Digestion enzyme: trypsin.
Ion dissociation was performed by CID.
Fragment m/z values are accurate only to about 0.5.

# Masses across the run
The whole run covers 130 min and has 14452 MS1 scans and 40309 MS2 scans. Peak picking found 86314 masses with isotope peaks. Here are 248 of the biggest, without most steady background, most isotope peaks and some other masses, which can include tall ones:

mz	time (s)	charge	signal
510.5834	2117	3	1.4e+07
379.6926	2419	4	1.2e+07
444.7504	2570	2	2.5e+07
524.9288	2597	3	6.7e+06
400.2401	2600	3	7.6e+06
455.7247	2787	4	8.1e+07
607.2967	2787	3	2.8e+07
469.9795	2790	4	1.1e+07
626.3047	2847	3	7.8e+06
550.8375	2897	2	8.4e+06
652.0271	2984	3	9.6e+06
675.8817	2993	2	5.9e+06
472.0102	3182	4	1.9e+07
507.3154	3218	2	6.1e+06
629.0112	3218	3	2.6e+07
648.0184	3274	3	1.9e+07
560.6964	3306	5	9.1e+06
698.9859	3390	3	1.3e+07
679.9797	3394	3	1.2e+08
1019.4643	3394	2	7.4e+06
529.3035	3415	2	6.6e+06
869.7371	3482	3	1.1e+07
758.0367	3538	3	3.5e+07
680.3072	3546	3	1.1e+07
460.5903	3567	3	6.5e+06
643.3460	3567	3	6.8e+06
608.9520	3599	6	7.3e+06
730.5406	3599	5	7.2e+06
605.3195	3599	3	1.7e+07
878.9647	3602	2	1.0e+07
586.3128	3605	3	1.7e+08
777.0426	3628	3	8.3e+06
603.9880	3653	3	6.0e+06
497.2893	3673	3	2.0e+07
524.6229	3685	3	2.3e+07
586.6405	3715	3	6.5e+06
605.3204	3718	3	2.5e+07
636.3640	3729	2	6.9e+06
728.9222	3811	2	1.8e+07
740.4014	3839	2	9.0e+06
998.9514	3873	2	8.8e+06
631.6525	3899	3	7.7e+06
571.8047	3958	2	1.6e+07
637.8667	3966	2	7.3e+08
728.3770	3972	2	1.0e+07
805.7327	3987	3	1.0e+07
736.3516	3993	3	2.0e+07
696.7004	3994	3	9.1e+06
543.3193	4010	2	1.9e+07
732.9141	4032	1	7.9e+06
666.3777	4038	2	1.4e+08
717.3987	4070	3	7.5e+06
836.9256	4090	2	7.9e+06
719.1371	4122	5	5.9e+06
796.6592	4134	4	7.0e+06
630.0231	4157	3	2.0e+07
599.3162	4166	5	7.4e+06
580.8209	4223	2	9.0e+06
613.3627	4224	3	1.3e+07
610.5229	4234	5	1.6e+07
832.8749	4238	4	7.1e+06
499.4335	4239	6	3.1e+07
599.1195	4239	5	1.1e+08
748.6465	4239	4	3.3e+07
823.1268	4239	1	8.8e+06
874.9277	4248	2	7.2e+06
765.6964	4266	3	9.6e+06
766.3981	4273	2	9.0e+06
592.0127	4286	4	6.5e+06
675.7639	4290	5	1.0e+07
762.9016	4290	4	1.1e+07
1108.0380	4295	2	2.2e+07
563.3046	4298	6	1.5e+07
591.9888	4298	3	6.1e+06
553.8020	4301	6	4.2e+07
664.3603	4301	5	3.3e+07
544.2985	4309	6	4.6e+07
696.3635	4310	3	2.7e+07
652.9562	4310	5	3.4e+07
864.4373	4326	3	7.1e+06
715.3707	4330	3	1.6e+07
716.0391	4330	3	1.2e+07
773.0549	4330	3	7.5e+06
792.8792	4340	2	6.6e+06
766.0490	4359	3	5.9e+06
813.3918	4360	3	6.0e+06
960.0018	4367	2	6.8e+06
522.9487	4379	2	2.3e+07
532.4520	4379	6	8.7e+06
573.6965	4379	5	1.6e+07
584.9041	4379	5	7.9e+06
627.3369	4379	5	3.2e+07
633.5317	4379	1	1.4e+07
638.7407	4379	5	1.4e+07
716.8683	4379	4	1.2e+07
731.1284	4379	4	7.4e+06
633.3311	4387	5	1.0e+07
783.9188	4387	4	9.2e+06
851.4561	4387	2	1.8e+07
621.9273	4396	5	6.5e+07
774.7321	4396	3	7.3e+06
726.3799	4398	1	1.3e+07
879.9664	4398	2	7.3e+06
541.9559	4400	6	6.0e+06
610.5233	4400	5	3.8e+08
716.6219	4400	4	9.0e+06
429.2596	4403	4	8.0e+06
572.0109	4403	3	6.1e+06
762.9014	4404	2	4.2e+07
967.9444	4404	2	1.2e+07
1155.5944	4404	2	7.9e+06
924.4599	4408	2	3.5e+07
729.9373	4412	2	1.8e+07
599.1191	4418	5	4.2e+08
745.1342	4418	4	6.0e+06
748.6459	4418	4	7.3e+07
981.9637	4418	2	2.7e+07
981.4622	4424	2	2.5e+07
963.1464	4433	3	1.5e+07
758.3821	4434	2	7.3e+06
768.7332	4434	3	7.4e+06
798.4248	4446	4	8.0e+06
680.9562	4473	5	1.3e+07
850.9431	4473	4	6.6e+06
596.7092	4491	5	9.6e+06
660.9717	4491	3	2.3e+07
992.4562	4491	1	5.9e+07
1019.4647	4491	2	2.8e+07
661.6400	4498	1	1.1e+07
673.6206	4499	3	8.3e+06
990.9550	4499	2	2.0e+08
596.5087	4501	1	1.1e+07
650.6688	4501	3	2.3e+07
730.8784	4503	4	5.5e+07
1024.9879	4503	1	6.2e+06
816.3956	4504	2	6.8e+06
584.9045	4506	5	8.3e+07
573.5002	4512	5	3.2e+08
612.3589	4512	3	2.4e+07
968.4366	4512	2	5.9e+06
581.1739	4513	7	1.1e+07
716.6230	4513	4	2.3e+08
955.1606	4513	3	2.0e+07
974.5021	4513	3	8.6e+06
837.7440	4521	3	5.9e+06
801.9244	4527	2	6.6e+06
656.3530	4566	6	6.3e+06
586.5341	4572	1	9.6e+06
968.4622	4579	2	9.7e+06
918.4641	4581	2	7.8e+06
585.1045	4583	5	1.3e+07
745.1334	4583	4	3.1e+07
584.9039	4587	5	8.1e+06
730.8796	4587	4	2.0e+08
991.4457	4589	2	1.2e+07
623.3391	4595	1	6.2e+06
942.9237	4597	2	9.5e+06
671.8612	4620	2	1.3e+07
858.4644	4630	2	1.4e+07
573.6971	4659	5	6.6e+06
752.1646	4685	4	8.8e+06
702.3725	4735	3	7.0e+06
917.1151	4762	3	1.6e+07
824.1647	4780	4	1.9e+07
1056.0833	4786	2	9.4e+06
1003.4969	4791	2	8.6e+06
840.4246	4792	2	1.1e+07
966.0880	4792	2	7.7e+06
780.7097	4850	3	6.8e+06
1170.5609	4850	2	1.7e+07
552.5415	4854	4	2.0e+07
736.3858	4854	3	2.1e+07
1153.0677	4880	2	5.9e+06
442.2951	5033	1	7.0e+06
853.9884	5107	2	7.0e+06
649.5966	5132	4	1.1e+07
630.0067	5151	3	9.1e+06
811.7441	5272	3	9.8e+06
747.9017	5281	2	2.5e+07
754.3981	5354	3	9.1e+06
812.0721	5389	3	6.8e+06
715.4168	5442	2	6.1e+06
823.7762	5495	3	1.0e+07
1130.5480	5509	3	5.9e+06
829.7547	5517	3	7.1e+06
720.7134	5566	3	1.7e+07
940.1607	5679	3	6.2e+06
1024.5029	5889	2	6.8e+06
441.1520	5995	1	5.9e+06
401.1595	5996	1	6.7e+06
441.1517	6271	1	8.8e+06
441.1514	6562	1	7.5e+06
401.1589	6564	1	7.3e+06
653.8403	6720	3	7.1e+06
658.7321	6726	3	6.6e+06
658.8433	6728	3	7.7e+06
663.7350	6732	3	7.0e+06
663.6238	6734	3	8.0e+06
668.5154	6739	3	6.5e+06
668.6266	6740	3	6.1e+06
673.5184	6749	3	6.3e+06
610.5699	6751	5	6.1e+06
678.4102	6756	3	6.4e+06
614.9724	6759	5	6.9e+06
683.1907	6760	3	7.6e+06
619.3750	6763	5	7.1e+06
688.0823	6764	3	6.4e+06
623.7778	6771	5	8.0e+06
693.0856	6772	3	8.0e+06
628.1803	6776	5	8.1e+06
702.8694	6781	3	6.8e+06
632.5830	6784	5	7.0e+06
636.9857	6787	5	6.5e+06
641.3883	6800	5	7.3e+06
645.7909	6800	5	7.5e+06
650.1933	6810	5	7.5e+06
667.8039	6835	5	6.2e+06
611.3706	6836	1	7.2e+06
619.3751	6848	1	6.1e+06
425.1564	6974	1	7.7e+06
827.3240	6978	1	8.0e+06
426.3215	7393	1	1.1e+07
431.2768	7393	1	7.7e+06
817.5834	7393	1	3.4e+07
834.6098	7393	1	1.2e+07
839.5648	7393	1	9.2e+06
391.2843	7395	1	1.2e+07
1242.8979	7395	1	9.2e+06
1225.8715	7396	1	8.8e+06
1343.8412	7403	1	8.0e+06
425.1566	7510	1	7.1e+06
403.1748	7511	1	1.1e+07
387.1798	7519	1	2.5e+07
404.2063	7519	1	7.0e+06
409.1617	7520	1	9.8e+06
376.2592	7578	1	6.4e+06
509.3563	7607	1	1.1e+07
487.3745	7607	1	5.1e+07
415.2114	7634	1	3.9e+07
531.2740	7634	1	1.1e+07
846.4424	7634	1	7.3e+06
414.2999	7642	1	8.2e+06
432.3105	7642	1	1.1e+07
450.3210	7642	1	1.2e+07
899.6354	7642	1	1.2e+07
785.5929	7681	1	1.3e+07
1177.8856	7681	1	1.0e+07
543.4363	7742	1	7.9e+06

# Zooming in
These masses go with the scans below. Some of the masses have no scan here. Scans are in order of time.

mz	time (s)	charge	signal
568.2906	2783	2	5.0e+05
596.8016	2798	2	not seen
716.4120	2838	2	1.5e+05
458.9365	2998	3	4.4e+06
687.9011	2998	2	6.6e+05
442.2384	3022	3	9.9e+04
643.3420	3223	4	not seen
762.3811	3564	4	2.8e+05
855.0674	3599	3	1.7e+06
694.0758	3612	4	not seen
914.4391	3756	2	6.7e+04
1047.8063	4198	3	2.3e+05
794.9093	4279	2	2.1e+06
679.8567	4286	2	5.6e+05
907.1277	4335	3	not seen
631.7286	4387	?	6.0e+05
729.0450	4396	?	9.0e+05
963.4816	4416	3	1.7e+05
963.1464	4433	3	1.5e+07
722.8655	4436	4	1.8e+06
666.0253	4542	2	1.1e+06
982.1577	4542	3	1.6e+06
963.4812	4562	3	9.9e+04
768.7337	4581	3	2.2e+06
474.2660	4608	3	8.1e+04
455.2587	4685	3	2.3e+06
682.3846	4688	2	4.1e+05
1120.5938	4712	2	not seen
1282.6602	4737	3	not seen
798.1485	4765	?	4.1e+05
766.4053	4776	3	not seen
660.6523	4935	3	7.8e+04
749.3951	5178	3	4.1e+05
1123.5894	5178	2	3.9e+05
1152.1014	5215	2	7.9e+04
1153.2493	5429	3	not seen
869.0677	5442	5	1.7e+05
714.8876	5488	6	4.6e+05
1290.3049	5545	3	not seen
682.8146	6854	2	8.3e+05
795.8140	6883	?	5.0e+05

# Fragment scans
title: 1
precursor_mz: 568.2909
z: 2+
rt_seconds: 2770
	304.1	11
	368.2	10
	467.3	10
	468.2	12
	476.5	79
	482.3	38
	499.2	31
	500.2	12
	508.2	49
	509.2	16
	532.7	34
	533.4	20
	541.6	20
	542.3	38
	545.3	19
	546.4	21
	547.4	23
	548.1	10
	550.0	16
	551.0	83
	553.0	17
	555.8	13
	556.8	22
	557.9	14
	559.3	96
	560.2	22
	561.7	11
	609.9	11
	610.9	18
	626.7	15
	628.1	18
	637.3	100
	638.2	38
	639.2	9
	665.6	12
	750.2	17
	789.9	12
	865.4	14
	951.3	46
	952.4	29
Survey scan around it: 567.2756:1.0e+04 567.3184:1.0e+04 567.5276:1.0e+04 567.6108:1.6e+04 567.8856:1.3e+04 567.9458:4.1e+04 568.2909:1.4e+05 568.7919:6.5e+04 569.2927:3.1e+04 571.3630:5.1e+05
Fragment annotation:
304.1 y2 +ER
508.2 y4 +GF
637.3 y5 +E
750.2 y6 +I
951.3 y8 +SN
476.5 y8²⁺
532.7 y9²⁺ +L
499.2 b5
628.1 b6 +E
368.2 b4-H2O
559.3 p-H2O²⁺
500.2 b5 isotope
509.2 y4 isotope
638.2 y5 isotope
952.4 y8 isotope
Assignment: ALSNIEGFER 0.99

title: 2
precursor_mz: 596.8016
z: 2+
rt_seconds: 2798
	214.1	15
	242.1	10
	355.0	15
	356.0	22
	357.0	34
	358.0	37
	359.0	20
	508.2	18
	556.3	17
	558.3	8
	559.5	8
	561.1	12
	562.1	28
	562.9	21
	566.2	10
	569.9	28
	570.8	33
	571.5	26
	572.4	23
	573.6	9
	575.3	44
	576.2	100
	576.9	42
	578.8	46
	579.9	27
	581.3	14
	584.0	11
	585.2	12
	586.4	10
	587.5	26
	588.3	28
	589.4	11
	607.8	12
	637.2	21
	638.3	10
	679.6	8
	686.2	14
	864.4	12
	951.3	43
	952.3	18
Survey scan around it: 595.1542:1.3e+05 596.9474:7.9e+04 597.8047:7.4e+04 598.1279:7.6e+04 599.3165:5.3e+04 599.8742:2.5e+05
Fragment annotation:
508.2 y4
637.2 y5 +E
864.4 y7 +NI
951.3 y8 +S
242.1 b2 +[Carbamidomethyl]-AL
556.3 b5 +SNI
214.1 a2
638.3 y5 isotope
952.3 y8 isotope
Assignment: [Carbamidomethyl]-ALSNIEGFER 0.30

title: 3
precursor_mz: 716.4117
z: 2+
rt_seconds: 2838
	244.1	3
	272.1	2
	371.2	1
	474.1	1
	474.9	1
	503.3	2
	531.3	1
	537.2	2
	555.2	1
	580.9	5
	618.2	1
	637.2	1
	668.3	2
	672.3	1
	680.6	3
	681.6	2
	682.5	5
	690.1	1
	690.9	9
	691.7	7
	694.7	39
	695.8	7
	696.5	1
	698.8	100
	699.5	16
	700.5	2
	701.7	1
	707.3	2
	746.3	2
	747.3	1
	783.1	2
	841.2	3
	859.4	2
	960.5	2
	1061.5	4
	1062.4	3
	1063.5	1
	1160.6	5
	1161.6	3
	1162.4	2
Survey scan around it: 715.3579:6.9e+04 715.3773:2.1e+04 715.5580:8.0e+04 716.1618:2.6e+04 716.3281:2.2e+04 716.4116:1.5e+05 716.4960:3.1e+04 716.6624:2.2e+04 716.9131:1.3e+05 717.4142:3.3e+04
Fragment annotation:
503.3 y4
746.3 y6 +QD
859.4 y7 +L
1061.5 y9 +TT
1160.6 y10 +V
580.9 y10²⁺
668.3 b6-H2O
244.1 a2
747.3 y6 isotope
1062.4 y9 isotope
1161.6 y10 isotope
Assignment: [Carbamidomethyl]-TIVTTLQDSIRK 0.40

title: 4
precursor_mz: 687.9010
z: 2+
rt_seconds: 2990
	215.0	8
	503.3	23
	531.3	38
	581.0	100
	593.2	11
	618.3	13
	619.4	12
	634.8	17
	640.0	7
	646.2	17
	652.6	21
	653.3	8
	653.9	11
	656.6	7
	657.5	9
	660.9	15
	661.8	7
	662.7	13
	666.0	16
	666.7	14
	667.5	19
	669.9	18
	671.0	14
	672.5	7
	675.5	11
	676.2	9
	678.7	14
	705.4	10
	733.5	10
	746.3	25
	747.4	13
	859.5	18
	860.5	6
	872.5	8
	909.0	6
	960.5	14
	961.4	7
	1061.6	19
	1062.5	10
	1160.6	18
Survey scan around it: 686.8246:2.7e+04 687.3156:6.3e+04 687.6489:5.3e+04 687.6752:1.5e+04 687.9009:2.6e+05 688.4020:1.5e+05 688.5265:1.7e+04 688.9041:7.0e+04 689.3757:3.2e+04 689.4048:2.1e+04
Fragment annotation:
503.3 y4
618.3 y5 +D
746.3 y6 +Q
859.5 y7 +L
960.5 y8 +T
1061.6 y9 +T
531.3 y9²⁺
1160.6 y10 +V
581.0 y10²⁺
215.0 b2 +TI
872.5 b8
678.7 p-H2O²⁺
747.4 y6 isotope
860.5 y7 isotope
961.4 y8 isotope
1062.5 y9 isotope
Assignment: TIVTTLQDSIRK 0.99

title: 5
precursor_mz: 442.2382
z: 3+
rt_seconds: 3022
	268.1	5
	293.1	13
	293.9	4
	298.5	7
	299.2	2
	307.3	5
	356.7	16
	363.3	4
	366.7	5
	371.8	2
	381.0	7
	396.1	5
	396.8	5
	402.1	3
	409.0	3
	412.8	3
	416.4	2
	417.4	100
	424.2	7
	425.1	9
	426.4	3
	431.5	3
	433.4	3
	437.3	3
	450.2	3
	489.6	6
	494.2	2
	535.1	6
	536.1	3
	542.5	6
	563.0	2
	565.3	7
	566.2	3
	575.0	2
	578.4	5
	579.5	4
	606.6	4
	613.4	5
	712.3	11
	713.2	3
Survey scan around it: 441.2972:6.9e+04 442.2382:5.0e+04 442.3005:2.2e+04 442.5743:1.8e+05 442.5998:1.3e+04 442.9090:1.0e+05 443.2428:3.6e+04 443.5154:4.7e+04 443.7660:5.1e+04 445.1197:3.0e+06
Fragment annotation:
450.2 y3 +FQR
565.3 y4 +D
712.3 y5 +F
356.7 y5²⁺
299.2 b2 +[Carbamidomethyl]-LK
613.4 b5 +NSL
566.2 y4 isotope
713.2 y5 isotope
Assignment: [Carbamidomethyl]-LKNSLFDFQR 0.45; alternatively LK[Carbamidomethyl]NSLFDFQR 0.15
Localization is not certain.

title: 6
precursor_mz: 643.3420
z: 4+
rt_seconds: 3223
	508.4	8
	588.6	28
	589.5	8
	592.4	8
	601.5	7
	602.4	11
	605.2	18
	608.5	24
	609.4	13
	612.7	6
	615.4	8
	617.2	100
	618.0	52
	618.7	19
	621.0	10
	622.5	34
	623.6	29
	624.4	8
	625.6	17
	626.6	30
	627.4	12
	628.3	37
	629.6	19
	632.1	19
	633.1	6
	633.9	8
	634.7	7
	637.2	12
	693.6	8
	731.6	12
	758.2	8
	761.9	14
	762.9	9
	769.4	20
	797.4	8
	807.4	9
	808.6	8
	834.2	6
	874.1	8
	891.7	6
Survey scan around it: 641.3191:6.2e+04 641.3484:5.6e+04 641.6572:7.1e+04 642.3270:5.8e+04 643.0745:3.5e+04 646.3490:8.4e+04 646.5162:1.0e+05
Fragment annotation:
693.6 y12²⁺
761.9 y13²⁺ +H
797.4 y14²⁺ +A
731.6 y20³⁺
769.4 y21³⁺ +L
807.4 b7
605.2 b16³⁺
Assignment: [Carbamidomethyl]-HALLEADVAAHQDRIDGITIQAR 0.50; alternatively H[Carbamidomethyl]ALLEADVAAHQDRIDGITIQAR 0.10
Localization is not certain.

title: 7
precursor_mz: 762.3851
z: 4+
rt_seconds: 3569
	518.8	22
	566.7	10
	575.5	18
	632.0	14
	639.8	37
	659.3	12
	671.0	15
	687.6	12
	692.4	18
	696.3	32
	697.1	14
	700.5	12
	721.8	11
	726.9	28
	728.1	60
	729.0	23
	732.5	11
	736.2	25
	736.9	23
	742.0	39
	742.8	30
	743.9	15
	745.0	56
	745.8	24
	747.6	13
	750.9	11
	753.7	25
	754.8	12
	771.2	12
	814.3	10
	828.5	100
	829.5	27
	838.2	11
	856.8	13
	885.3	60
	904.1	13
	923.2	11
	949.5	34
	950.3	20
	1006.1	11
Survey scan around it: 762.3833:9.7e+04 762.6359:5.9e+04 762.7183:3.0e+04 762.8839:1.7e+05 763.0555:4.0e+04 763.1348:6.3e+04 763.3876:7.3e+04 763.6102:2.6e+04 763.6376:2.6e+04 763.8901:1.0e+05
Fragment annotation:
771.2 y14²⁺
828.5 y15²⁺ +N[Deamidated]
885.3 y16²⁺ +I
949.5 y17²⁺ +E
1006.1 y18²⁺ +L
518.8 b10²⁺
575.5 b11²⁺ +L
639.8 b12²⁺ +E
696.3 b13²⁺ +I
745.0 b14-H2O²⁺
Assignment: QGSLHVGDEILEIN[Deamidated]GTNVTNHSVDQLQK 0.30; alternatively QGSLHVGDEILEINGTNVTNHSVDQLQ[Deamidated]K 0.15; alternatively QGSLHVGDEILEINGTNVTNHSVDQ[Deamidated]LQK 0.15; alternatively QGSLHVGDEILEINGTN[Deamidated]VTNHSVDQLQK 0.15
Localization is not certain.

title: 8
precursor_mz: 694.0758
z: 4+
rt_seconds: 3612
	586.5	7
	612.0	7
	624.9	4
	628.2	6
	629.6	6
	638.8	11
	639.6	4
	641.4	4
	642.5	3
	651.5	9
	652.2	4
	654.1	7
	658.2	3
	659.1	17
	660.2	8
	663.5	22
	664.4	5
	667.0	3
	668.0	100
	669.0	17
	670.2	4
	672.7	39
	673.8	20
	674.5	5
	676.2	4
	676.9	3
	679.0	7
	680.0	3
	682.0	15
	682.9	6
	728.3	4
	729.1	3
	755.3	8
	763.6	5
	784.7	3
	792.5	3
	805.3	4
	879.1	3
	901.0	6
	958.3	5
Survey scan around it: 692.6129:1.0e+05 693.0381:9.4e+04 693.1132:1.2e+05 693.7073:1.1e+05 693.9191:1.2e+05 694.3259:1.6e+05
Fragment annotation: none made
Assignment: no peptide assigned

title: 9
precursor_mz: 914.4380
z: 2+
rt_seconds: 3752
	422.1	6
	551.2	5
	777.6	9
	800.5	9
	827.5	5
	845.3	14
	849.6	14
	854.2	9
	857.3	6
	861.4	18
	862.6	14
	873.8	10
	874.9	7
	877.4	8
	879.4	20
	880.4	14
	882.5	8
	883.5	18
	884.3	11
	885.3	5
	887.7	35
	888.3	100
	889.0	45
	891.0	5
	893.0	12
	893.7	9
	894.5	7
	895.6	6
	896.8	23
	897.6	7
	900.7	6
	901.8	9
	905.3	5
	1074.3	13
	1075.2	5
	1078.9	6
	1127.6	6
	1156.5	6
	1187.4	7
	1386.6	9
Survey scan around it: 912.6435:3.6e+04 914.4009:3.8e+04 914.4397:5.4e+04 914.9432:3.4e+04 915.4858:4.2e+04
Fragment annotation:
422.1 y3 +FQK
551.2 y4 +E
883.5 y7 +GFQ
1156.5 y9 +C[Carbamidomethyl]L
800.5 y13²⁺
857.3 y14²⁺ +N
884.3 y7 isotope
Assignment: [Carbamidomethyl]-GNTLTQC[Carbamidomethyl]LGFQEFQK 0.40

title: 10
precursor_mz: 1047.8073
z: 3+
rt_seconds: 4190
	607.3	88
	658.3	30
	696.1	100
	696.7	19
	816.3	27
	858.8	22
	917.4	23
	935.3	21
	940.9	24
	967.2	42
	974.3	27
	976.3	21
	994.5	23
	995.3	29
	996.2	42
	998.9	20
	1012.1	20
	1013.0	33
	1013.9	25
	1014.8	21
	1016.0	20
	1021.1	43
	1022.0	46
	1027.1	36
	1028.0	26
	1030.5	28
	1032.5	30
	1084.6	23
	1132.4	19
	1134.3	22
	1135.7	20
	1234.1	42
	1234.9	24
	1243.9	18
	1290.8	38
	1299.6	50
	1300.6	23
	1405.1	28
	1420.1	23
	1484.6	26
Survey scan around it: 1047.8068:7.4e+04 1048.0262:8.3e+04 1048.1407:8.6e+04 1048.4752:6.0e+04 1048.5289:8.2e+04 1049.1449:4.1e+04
Fragment annotation:
658.3 y5
816.3 y7 +SA
917.4 y8 +T
974.3 y9 +G
1134.3 y10 +C[Carbamidomethyl]
1234.1 y22²⁺
1290.8 y23²⁺ +I
998.9 y26³⁺ +WEV
1084.6 b18²⁺
1420.1 b25²⁺
1484.6 b26²⁺ +E
995.3 b17-H2O²⁺
Assignment: FWEVIGEEH[Carbamidomethyl]GIDC[Carbamidomethyl]AGSYC[Carbamidomethyl]GTSALQLER 0.15; alternatively FWEVIGEE[Carbamidomethyl]HGIDC[Carbamidomethyl]AGSYC[Carbamidomethyl]GTSALQLER 0.05; alternatively FWEVIGE[Carbamidomethyl]EHGIDC[Carbamidomethyl]AGSYC[Carbamidomethyl]GTSALQLER 0.05; alternatively FWEVIGEEHGID[Carbamidomethyl]C[Carbamidomethyl]AGSYC[Carbamidomethyl]GTSALQLER 0.05
Localization is not certain.

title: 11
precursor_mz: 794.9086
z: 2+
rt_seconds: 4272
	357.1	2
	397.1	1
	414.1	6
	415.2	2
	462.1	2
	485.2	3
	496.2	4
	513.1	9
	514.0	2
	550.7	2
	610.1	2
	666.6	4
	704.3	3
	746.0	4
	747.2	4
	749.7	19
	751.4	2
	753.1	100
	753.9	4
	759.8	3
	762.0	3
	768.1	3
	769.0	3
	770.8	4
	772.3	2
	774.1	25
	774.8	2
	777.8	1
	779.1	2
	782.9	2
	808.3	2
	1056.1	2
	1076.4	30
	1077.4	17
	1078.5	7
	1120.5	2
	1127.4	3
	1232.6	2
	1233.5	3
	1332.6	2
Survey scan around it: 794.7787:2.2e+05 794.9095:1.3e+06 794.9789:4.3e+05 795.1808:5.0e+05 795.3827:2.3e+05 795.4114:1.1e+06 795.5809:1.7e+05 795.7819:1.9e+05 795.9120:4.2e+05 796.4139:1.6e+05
Fragment annotation:
462.1 y3 +WTR
1076.4 y9
1232.6 y11 +GV
357.1 b3 +[Carbamidomethyl]-AEV
414.1 b4 +G
513.1 b5 +V
1127.4 b11
485.2 a5
514.0 b5 isotope
1077.4 y9 isotope
Assignment: [Carbamidomethyl]-AEVGVPAEFGIWTR 0.65; alternatively AE[Carbamidomethyl]VGVPAEFGIWTR 0.10
Localization is not certain.

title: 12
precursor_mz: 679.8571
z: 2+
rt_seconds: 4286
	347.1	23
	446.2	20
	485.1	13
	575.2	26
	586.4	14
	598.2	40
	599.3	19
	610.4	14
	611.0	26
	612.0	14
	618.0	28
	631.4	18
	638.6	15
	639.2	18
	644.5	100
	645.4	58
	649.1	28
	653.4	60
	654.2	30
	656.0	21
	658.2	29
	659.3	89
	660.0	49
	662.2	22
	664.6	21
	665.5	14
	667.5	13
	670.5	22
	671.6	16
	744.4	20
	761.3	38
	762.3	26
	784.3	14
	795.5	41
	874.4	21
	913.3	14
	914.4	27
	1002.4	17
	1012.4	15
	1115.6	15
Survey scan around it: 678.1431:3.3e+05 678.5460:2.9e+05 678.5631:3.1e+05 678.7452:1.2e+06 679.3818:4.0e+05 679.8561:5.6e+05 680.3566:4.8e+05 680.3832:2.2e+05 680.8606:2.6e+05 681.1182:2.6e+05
Fragment annotation:
347.1 y3 +TAR
446.2 y4 +V
575.2 y5 +E
761.3 y6 +W
874.4 y7 +L
1002.4 y8 +Q
1115.6 y9 +L
485.1 b4
598.2 b5 +L
784.3 b6 +W
913.3 b7 +E
1012.4 b8 +V
599.3 b5 isotope
Assignment: [Carbamidomethyl]-DALQLWEVTAR 0.65; alternatively D[Carbamidomethyl]ALQLWEVTAR 0.05
Localization is not certain.

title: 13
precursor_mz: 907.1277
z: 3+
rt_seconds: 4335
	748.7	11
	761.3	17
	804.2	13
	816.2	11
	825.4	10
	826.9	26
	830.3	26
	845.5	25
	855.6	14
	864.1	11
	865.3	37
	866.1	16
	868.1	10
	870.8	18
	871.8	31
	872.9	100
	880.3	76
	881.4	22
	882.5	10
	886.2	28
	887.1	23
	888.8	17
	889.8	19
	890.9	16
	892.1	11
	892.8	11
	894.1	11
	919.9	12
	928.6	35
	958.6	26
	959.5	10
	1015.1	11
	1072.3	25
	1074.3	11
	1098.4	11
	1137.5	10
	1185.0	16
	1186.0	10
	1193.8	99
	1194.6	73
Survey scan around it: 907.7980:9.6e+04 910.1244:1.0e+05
Fragment annotation:
845.5 y15²⁺
958.6 y17²⁺ +II
1015.1 y18²⁺ +L
1072.3 y19²⁺ +N
1193.8 y21²⁺ +NE
830.3 b14²⁺
Assignment: [Carbamidomethyl]-YINENLIINTDELGRDC[Carbamidomethyl]LINAAK 0.35

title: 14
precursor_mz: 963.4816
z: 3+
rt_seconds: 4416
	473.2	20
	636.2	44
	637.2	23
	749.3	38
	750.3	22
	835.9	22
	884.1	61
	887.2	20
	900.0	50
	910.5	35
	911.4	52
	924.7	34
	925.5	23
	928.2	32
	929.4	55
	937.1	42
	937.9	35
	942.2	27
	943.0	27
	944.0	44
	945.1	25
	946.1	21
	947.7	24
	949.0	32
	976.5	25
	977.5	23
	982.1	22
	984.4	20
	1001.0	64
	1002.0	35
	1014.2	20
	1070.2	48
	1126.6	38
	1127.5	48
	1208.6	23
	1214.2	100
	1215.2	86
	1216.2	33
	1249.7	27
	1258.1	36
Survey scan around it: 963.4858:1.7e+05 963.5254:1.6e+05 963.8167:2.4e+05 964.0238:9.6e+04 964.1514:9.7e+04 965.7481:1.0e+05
Fragment annotation:
473.2 y4
636.2 y5 +Y
749.3 y6 +L
887.2 y15²⁺
835.9 b14²⁺
900.0 b15²⁺ +Q
1014.2 b17²⁺ +LN[Deamidated]
1070.2 b18²⁺ +L
1127.5 b19²⁺ +L
1208.6 b20²⁺ +Y
1258.1 b21²⁺ +V
984.4 b8-NH3
947.7 b16-H2O²⁺ or b16-NH3²⁺
637.2 y5 isotope
750.3 y6 isotope
Assignment: FFYSDQNVDSRDPVQLN[Deamidated]LLYVQAR 0.25; alternatively FFYSDQNVDSRDPVQ[Deamidated]LNLLYVQAR 0.05
Localization is not certain.

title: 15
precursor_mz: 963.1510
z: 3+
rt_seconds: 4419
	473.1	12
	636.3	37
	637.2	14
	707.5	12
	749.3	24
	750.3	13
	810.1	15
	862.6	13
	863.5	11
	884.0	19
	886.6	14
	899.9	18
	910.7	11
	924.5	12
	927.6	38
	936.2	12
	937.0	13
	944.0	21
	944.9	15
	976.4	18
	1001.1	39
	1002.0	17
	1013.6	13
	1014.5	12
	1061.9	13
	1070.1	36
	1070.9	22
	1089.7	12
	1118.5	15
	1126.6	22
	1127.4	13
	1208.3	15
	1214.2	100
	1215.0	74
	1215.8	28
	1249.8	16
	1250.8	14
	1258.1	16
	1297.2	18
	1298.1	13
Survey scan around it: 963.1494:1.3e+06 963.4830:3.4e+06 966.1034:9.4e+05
Fragment annotation:
473.1 y4
636.3 y5 +Y
749.3 y6 +L
862.6 y7 +L
976.4 y8 +N
1089.7 y9 +L
707.5 y12²⁺ +PVQ
886.6 y15²⁺ +SRD
944.0 y16²⁺ +D
1297.2 y22²⁺
1001.1 b8
899.9 b15²⁺
1013.6 b17²⁺ +LN
1070.1 b18²⁺ +L
1126.6 b19²⁺ +L
1208.3 b20²⁺ +Y
637.2 y5 isotope
750.3 y6 isotope
1002.0 b8 isotope
Assignment: FFYSDQNVDSRDPVQLNLLYVQAR 0.90

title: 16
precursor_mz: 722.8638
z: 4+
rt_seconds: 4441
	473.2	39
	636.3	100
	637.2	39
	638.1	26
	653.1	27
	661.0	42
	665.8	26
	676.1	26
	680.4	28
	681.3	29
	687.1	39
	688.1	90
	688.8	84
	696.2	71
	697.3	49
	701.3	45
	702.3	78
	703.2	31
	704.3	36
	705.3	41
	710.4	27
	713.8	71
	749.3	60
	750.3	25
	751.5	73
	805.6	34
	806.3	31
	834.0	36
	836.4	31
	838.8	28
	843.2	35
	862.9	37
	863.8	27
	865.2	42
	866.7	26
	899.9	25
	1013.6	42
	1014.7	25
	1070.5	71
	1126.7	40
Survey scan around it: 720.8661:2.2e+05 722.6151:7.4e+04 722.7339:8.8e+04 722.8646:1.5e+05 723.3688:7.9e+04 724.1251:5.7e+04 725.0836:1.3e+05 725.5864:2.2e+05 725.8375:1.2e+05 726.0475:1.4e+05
Fragment annotation:
473.2 y4
636.3 y5 +Y
749.3 y6 +L
843.2 y14²⁺
865.2 y22³⁺
680.4 b11²⁺
899.9 b15²⁺
1013.6 b17²⁺ +LN
1126.7 b19²⁺ +LL
637.2 y5 isotope
750.3 y6 isotope
Assignment: FFYSDQNVDSRDPVQLNLLYVQAR with an M+1 precursor 0.20; alternatively FFYSDQNVDSRDPVQLN[Deamidated]LLYVQAR 0.05; alternatively FFYSDQNVDSR[Deamidated]DPVQLNLLYVQAR 0.05

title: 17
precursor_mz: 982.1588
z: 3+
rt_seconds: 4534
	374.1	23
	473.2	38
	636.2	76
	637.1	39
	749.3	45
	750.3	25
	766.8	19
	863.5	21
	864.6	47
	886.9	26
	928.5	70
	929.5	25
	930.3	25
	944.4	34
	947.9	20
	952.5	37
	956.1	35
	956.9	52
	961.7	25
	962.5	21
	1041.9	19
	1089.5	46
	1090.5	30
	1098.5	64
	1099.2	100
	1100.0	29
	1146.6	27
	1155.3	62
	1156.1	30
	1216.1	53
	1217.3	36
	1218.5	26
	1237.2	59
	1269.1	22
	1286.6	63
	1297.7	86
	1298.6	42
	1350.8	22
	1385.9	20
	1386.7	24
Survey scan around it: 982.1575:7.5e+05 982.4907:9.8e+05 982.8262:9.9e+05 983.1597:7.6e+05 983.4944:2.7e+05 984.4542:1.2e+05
Against scan 15, this peptide measures about 57.02 Da heavier. Recurring here: that scan's y4, y5, y6, y9, y15²⁺ and y16²⁺. Shifted by that mass, divided by the ion's charge: scan 15's b15²⁺ to 928.5, b18²⁺ to 1098.5.
Fragment annotation:
374.1 y3 +QAR
473.2 y4 +V
636.2 y5 +Y
749.3 y6 +L
1089.5 y9 +LNL
886.9 y15²⁺
944.4 y16²⁺ +D
1216.1 y21²⁺
766.8 b12²⁺
864.6 b14²⁺ +PV
928.5 b15²⁺ +Q
1098.5 b18²⁺ +LNL
1385.9 b23²⁺
1155.3 b19²⁺ or b9-H2O
637.1 y5 isotope
750.3 y6 isotope
1090.5 y9 isotope
Assignment: [Carbamidomethyl]-FFYSDQNVDSRDPVQLNLLYVQAR 0.65

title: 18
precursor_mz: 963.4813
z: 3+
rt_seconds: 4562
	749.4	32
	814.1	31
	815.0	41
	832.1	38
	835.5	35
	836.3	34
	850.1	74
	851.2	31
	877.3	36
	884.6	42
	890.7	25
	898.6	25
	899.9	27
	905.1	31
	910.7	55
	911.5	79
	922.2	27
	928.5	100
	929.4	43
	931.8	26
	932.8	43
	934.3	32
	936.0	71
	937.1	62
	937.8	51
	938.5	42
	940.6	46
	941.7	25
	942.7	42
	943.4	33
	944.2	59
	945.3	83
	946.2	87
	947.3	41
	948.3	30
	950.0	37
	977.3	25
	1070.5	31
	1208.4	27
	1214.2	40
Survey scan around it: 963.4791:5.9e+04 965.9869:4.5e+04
Fragment annotation: none made
Assignment: no confident match

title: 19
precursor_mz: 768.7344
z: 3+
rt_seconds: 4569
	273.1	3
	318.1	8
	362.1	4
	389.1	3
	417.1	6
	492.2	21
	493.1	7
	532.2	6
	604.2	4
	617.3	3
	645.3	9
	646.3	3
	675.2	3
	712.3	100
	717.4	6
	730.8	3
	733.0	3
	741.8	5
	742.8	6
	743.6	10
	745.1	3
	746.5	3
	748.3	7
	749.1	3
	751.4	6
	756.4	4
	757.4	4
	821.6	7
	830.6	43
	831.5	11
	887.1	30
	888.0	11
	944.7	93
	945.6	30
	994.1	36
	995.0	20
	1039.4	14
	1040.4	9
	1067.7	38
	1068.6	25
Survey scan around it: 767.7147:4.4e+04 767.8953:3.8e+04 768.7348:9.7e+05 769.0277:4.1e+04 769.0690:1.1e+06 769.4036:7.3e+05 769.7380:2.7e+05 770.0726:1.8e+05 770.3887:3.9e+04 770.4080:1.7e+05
Fragment annotation:
492.2 y4
717.4 y12²⁺
830.6 y14²⁺ +EP
887.1 y15²⁺ +L
944.7 y16²⁺ +D
994.1 y17²⁺ +V
1067.7 y18²⁺ +F
712.3 y18³⁺
318.1 b3 +AVF
532.2 b5 +VD
645.3 b6 +L
756.4 b7-H2O
493.1 y4 isotope
646.3 b6 isotope
Assignment: AVFVDLEPTVIDEIRN[Deamidated]GPYR 0.40

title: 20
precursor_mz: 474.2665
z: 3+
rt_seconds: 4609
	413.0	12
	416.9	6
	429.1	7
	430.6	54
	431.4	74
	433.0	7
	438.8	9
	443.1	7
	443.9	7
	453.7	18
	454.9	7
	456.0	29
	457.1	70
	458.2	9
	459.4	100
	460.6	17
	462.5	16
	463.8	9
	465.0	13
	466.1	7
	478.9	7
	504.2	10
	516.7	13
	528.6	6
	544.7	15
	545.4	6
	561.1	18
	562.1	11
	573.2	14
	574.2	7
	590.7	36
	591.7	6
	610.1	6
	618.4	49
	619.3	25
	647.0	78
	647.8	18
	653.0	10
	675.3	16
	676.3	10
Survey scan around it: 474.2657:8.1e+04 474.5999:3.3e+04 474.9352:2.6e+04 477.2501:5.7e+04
Fragment annotation:
504.2 y4
430.6 y7²⁺ +LKD
516.7 y8²⁺ +D[Carbamidomethyl]
573.2 y9²⁺ +L
647.0 y10²⁺ +F
675.3 y11²⁺ +G
561.1 b5
459.4 b8²⁺ +LKD
Assignment: AGFLD[Carbamidomethyl]LKDFLPK 0.45; alternatively [Carbamidomethyl]-AGFLDLKDFLPK 0.15; alternatively AGFLDLK[Carbamidomethyl]DFLPK 0.05
Localization is not certain.

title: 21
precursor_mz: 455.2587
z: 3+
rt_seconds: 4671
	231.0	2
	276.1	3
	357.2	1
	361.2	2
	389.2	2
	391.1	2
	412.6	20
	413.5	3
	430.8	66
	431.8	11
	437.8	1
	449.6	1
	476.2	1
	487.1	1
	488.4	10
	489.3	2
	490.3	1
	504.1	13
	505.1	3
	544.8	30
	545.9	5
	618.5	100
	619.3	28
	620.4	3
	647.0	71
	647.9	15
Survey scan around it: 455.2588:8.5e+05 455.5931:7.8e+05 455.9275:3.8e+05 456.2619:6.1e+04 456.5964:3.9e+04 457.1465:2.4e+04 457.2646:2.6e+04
Fragment annotation:
619.3 y5
488.4 y8²⁺ +DLK
544.8 y9²⁺ +L
618.5 y10²⁺ +F
412.6 y10³⁺
647.0 y11²⁺ +G
276.1 b3 +AGF
389.2 b4 +L
430.8 y7²⁺ or b8²⁺
620.4 y5 isotope
Assignment: AGFLDLKDFLPK 0.99

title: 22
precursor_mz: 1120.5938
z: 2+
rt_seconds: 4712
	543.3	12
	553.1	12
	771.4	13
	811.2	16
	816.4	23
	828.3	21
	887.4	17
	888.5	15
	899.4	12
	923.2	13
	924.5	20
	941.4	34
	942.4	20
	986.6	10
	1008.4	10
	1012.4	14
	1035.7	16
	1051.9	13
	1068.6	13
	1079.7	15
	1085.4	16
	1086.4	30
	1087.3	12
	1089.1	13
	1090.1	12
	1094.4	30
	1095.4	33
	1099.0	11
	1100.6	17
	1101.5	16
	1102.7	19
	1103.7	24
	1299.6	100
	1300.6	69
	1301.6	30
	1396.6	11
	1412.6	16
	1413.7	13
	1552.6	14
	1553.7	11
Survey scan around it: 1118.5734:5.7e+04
Fragment annotation:
543.3 y5
816.4 y8 +SGE
887.4 y9 +A
1101.5 y11 +DV
1299.6 y13 +PT
1412.6 y14 +L
771.4 y15²⁺ +E
828.3 b8
941.4 b9 +L
811.2 b8-NH3
924.5 b9-NH3
942.4 b9 isotope
1300.6 y13 isotope
1413.7 y14 isotope
Assignment: TALINADELPTDVASGEALLAR 0.90

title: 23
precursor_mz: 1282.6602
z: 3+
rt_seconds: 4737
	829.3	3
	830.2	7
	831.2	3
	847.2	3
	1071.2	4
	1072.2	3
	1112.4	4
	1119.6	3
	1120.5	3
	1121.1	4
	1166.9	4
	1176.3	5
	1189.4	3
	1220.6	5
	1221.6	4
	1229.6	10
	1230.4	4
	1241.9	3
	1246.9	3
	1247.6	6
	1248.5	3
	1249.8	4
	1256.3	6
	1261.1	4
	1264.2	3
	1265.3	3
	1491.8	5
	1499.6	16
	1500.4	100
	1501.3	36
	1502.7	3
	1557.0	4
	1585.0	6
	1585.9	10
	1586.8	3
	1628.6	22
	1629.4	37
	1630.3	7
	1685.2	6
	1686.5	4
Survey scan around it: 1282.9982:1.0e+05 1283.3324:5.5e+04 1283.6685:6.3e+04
Fragment annotation:
1071.2 y19²⁺
1220.6 y22²⁺ +SLV
1500.4 y27²⁺
1557.0 y28²⁺ +I
1629.4 y30²⁺ +SG
1229.6 y34³⁺
1119.6 b20²⁺
829.3 b8-H2O
Assignment: C[Carbamidomethyl]TNTISGIPFN[Deamidated]SISLVNVYRPGVHC[Carbamidomethyl]ADVEVIATLK 0.45; alternatively C[Carbamidomethyl]TNTISGIPFNSISLVNVYRPGVHC[Carbamidomethyl]ADVEVIATLK with an M+1 precursor 0.15; alternatively C[Carbamidomethyl]TNTISGIPFNSISLVN[Deamidated]VYRPGVHC[Carbamidomethyl]ADVEVIATLK 0.10; alternatively C[Carbamidomethyl]TN[Deamidated]TISGIPFNSISLVNVYRPGVHC[Carbamidomethyl]ADVEVIATLK 0.05

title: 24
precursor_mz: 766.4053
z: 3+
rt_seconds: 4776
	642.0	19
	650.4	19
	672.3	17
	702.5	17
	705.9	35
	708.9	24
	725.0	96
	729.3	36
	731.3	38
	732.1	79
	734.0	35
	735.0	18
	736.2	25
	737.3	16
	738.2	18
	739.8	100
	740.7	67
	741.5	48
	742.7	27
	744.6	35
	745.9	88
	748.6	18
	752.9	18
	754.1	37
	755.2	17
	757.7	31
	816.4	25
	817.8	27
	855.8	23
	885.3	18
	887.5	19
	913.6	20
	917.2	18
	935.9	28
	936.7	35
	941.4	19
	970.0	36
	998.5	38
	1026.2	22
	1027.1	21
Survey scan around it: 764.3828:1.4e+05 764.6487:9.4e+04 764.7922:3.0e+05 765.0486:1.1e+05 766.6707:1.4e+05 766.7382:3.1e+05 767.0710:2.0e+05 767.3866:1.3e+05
Fragment annotation:
672.3 y6
729.3 y7 +G
816.4 y8 +S
887.5 y9 +A
650.4 y13²⁺
885.3 b8
998.5 b9 +L
705.9 b13²⁺
741.5 b14²⁺ +A
913.6 b18²⁺
970.0 b19²⁺ +L
Assignment: [Carbamidomethyl]-TALINADELPTDVASGEALLAR 0.30

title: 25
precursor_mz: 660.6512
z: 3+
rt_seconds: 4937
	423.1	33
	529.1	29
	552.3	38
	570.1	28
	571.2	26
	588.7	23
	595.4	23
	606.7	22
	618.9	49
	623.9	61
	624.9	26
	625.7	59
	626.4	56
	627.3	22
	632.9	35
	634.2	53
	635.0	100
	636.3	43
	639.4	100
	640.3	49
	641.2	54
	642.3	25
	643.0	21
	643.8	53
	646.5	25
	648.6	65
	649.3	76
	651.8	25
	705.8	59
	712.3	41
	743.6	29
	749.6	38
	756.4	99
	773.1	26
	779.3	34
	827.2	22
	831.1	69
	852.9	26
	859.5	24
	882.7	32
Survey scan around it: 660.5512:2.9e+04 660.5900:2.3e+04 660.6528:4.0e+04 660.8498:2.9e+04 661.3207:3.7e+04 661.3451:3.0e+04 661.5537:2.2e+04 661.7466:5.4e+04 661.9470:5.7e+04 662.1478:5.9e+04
Fragment annotation:
423.1 y3 +FTR
641.2 y5 +AF
712.3 y6 +A
859.5 y7 +F
529.1 b4
635.0 b10²⁺
705.8 b12²⁺ +AA
779.3 b13²⁺ +F
852.9 b14²⁺ +F
595.4 y10-H2O²⁺
642.3 y5 isotope
Assignment: [Carbamidomethyl]-DRTVPFC[Carbamidomethyl]STFAAFFTR 0.55; alternatively D[Carbamidomethyl]RTVPFC[Carbamidomethyl]STFAAFFTR 0.05
Localization is not certain.

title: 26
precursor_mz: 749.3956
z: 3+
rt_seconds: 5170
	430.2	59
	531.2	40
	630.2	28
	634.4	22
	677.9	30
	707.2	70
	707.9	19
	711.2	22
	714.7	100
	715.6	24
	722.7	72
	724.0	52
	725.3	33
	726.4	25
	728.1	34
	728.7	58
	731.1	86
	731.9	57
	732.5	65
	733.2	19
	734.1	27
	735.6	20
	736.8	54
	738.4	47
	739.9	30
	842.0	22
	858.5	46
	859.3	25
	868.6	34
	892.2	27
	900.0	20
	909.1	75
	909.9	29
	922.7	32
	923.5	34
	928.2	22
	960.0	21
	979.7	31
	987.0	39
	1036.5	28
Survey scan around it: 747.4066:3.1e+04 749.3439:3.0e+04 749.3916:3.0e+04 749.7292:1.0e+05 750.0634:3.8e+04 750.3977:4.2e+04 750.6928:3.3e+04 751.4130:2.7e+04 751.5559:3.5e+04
Fragment annotation:
430.2 y4
531.2 y5 +T
630.2 y6 +V
979.7 y9 +SFD
960.0 y17²⁺
634.4 b11²⁺
677.9 b12²⁺ +S
858.5 b15²⁺ +FDV
909.1 b16²⁺ +T
987.0 b18²⁺ +GV
1036.5 b19²⁺ +V
900.0 b16-H2O²⁺
Assignment: LLTPTDTPEWLSFDVTGVVR 0.90

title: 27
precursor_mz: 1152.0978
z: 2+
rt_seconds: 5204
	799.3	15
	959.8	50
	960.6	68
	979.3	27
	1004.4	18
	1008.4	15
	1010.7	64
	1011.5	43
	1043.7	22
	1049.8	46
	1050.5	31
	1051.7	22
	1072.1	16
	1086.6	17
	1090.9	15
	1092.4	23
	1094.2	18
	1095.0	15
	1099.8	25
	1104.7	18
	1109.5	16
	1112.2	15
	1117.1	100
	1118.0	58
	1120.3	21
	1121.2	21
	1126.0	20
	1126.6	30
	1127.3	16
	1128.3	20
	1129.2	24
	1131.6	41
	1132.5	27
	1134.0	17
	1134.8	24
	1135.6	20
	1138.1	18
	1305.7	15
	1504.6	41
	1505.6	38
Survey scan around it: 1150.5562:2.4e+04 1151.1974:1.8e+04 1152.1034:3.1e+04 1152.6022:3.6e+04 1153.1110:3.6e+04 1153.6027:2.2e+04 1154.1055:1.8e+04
Fragment annotation:
979.3 y9
1092.4 y10 +L
1504.6 y13 +PEW
959.8 y17²⁺
1010.7 y18²⁺ +T
799.3 b7
1505.6 y13 isotope
Assignment: [Carbamidomethyl]-LLTPTDTPEWLSFDVTGVVR 0.40

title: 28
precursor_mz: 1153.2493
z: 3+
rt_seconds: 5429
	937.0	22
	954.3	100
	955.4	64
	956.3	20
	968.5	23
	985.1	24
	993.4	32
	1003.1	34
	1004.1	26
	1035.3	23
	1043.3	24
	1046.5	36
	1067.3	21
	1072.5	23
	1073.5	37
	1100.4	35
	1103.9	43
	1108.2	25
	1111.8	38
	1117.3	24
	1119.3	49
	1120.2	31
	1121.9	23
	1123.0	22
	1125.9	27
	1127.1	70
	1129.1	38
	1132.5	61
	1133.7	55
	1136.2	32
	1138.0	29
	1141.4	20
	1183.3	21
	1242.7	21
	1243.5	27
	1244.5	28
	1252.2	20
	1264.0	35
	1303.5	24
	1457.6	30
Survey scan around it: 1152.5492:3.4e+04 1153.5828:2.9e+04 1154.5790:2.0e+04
Fragment annotation: none made
Assignment: no peptide assigned

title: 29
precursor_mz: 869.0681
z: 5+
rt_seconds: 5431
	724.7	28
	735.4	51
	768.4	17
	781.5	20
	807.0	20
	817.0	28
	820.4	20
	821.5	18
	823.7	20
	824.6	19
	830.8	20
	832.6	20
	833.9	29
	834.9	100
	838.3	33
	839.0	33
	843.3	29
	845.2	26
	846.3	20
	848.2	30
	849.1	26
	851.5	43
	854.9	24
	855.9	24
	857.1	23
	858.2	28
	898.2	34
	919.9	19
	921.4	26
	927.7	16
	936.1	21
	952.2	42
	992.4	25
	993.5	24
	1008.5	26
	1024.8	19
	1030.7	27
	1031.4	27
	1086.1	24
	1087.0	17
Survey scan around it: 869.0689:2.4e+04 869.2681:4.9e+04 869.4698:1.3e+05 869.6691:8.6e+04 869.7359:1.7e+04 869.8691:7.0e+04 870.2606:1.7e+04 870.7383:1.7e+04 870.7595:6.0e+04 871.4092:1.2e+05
Fragment annotation: none made
Assignment: unknown

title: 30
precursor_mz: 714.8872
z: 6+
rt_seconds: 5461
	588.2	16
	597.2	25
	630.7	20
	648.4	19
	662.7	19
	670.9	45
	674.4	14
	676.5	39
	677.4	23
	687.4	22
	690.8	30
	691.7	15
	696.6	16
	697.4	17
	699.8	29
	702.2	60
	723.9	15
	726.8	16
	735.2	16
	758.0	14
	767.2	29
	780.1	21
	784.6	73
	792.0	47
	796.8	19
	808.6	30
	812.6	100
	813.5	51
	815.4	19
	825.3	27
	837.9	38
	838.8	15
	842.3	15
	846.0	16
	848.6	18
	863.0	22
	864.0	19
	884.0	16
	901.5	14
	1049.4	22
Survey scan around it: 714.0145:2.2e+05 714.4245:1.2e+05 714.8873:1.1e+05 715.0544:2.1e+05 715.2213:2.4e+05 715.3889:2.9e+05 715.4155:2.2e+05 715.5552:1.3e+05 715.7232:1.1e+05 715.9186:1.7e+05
Fragment annotation:
648.4 y6
848.6 y16²⁺
792.0 b14²⁺
Assignment: LLSHC[Carbamidomethyl]LLVTLASHHPADFTPAVHASLDKFLASVSTVLTSK 0.45; alternatively LLSHC[Carbamidomethyl]LLVTLASHHPADFTPAVHASLDKFIASVSTVLTSK 0.45
Leucine and isoleucine cannot be told apart here.

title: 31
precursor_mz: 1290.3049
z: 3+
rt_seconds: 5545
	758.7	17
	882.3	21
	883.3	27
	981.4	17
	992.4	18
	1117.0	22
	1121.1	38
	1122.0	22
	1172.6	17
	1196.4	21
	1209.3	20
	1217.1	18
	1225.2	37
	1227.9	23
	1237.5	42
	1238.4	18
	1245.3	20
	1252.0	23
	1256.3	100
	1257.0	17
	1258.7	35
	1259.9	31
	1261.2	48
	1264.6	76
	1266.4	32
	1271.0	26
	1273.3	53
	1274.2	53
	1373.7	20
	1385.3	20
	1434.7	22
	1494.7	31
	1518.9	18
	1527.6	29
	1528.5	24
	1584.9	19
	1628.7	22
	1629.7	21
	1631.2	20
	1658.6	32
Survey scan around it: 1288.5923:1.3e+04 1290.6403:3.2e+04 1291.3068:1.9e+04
Fragment annotation:
882.3 y7
1237.5 y10 +NLQ
1121.1 y20²⁺
1527.6 y26²⁺
1252.0 y32³⁺
758.7 b12²⁺
1628.7 b13 +L
1266.4 b22²⁺
1373.7 b24²⁺ +TN
1494.7 b26²⁺ +LQ
1658.6 b29²⁺ +TVQ
992.4 y8-H2O
1257.0 b22-H2O²⁺
1238.4 y10 isotope
1629.7 b13 isotope
Assignment: DLEDETLWVEERLPLAQSADYGTNLQTVQLFM[Oxidation]K 0.90

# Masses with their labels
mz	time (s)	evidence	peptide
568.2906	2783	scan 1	ALSNIEGFER
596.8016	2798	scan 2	[Carbamidomethyl]-ALSNIEGFER (only a guess)
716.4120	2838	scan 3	[Carbamidomethyl]-TIVTTLQDSIRK (only a guess)
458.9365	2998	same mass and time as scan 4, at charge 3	TIVTTLQDSIRK
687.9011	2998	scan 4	TIVTTLQDSIRK
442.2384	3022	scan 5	[Carbamidomethyl]-LKNSLFDFQR (only a guess)
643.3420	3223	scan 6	[Carbamidomethyl]-HALLEADVAAHQDRIDGITIQAR (uncertain)
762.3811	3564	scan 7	QGSLHVGDEILEIN[Deamidated]GTNVTNHSVDQLQK (only a guess)
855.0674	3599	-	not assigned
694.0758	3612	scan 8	not assigned
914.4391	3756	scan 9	[Carbamidomethyl]-GNTLTQC[Carbamidomethyl]LGFQEFQK (only a guess)
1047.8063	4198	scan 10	FWEVIGEEH[Carbamidomethyl]GIDC[Carbamidomethyl]AGSYC[Carbamidomethyl]GTSALQLER (only a guess)
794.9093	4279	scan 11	[Carbamidomethyl]-AEVGVPAEFGIWTR (uncertain)
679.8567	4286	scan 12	[Carbamidomethyl]-DALQLWEVTAR (uncertain)
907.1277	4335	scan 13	[Carbamidomethyl]-YINENLIINTDELGRDC[Carbamidomethyl]LINAAK (only a guess)
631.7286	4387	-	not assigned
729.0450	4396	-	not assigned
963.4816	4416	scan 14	FFYSDQNVDSRDPVQLN[Deamidated]LLYVQAR (only a guess)
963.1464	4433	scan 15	FFYSDQNVDSRDPVQLNLLYVQAR
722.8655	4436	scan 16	FFYSDQNVDSRDPVQLNLLYVQAR with an M+1 precursor (only a guess)
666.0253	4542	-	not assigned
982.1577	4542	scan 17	[Carbamidomethyl]-FFYSDQNVDSRDPVQLNLLYVQAR (uncertain)
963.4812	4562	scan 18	not assigned
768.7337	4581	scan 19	AVFVDLEPTVIDEIRN[Deamidated]GPYR (only a guess)
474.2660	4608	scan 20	AGFLD[Carbamidomethyl]LKDFLPK (only a guess)
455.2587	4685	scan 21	AGFLDLKDFLPK
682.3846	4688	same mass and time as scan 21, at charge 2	AGFLDLKDFLPK
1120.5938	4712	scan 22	TALINADELPTDVASGEALLAR
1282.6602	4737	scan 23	C[Carbamidomethyl]TNTISGIPFN[Deamidated]SISLVNVYRPGVHC[Carbamidomethyl]ADVEVIATLK (only a guess)
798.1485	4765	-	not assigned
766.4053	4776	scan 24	[Carbamidomethyl]-TALINADELPTDVASGEALLAR (only a guess)
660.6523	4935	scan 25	[Carbamidomethyl]-DRTVPFC[Carbamidomethyl]STFAAFFTR (uncertain)
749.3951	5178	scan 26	LLTPTDTPEWLSFDVTGVVR
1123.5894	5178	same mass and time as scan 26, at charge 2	LLTPTDTPEWLSFDVTGVVR
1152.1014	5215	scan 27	[Carbamidomethyl]-LLTPTDTPEWLSFDVTGVVR (only a guess)
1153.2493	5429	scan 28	not assigned
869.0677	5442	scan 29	not assigned
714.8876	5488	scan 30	LLSHC[Carbamidomethyl]LLVTLASHHPADFTPAVHASLDKFLASVSTVLTSK (I or L uncertain)
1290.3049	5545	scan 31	DLEDETLWVEERLPLAQSADYGTNLQTVQLFM[Oxidation]K
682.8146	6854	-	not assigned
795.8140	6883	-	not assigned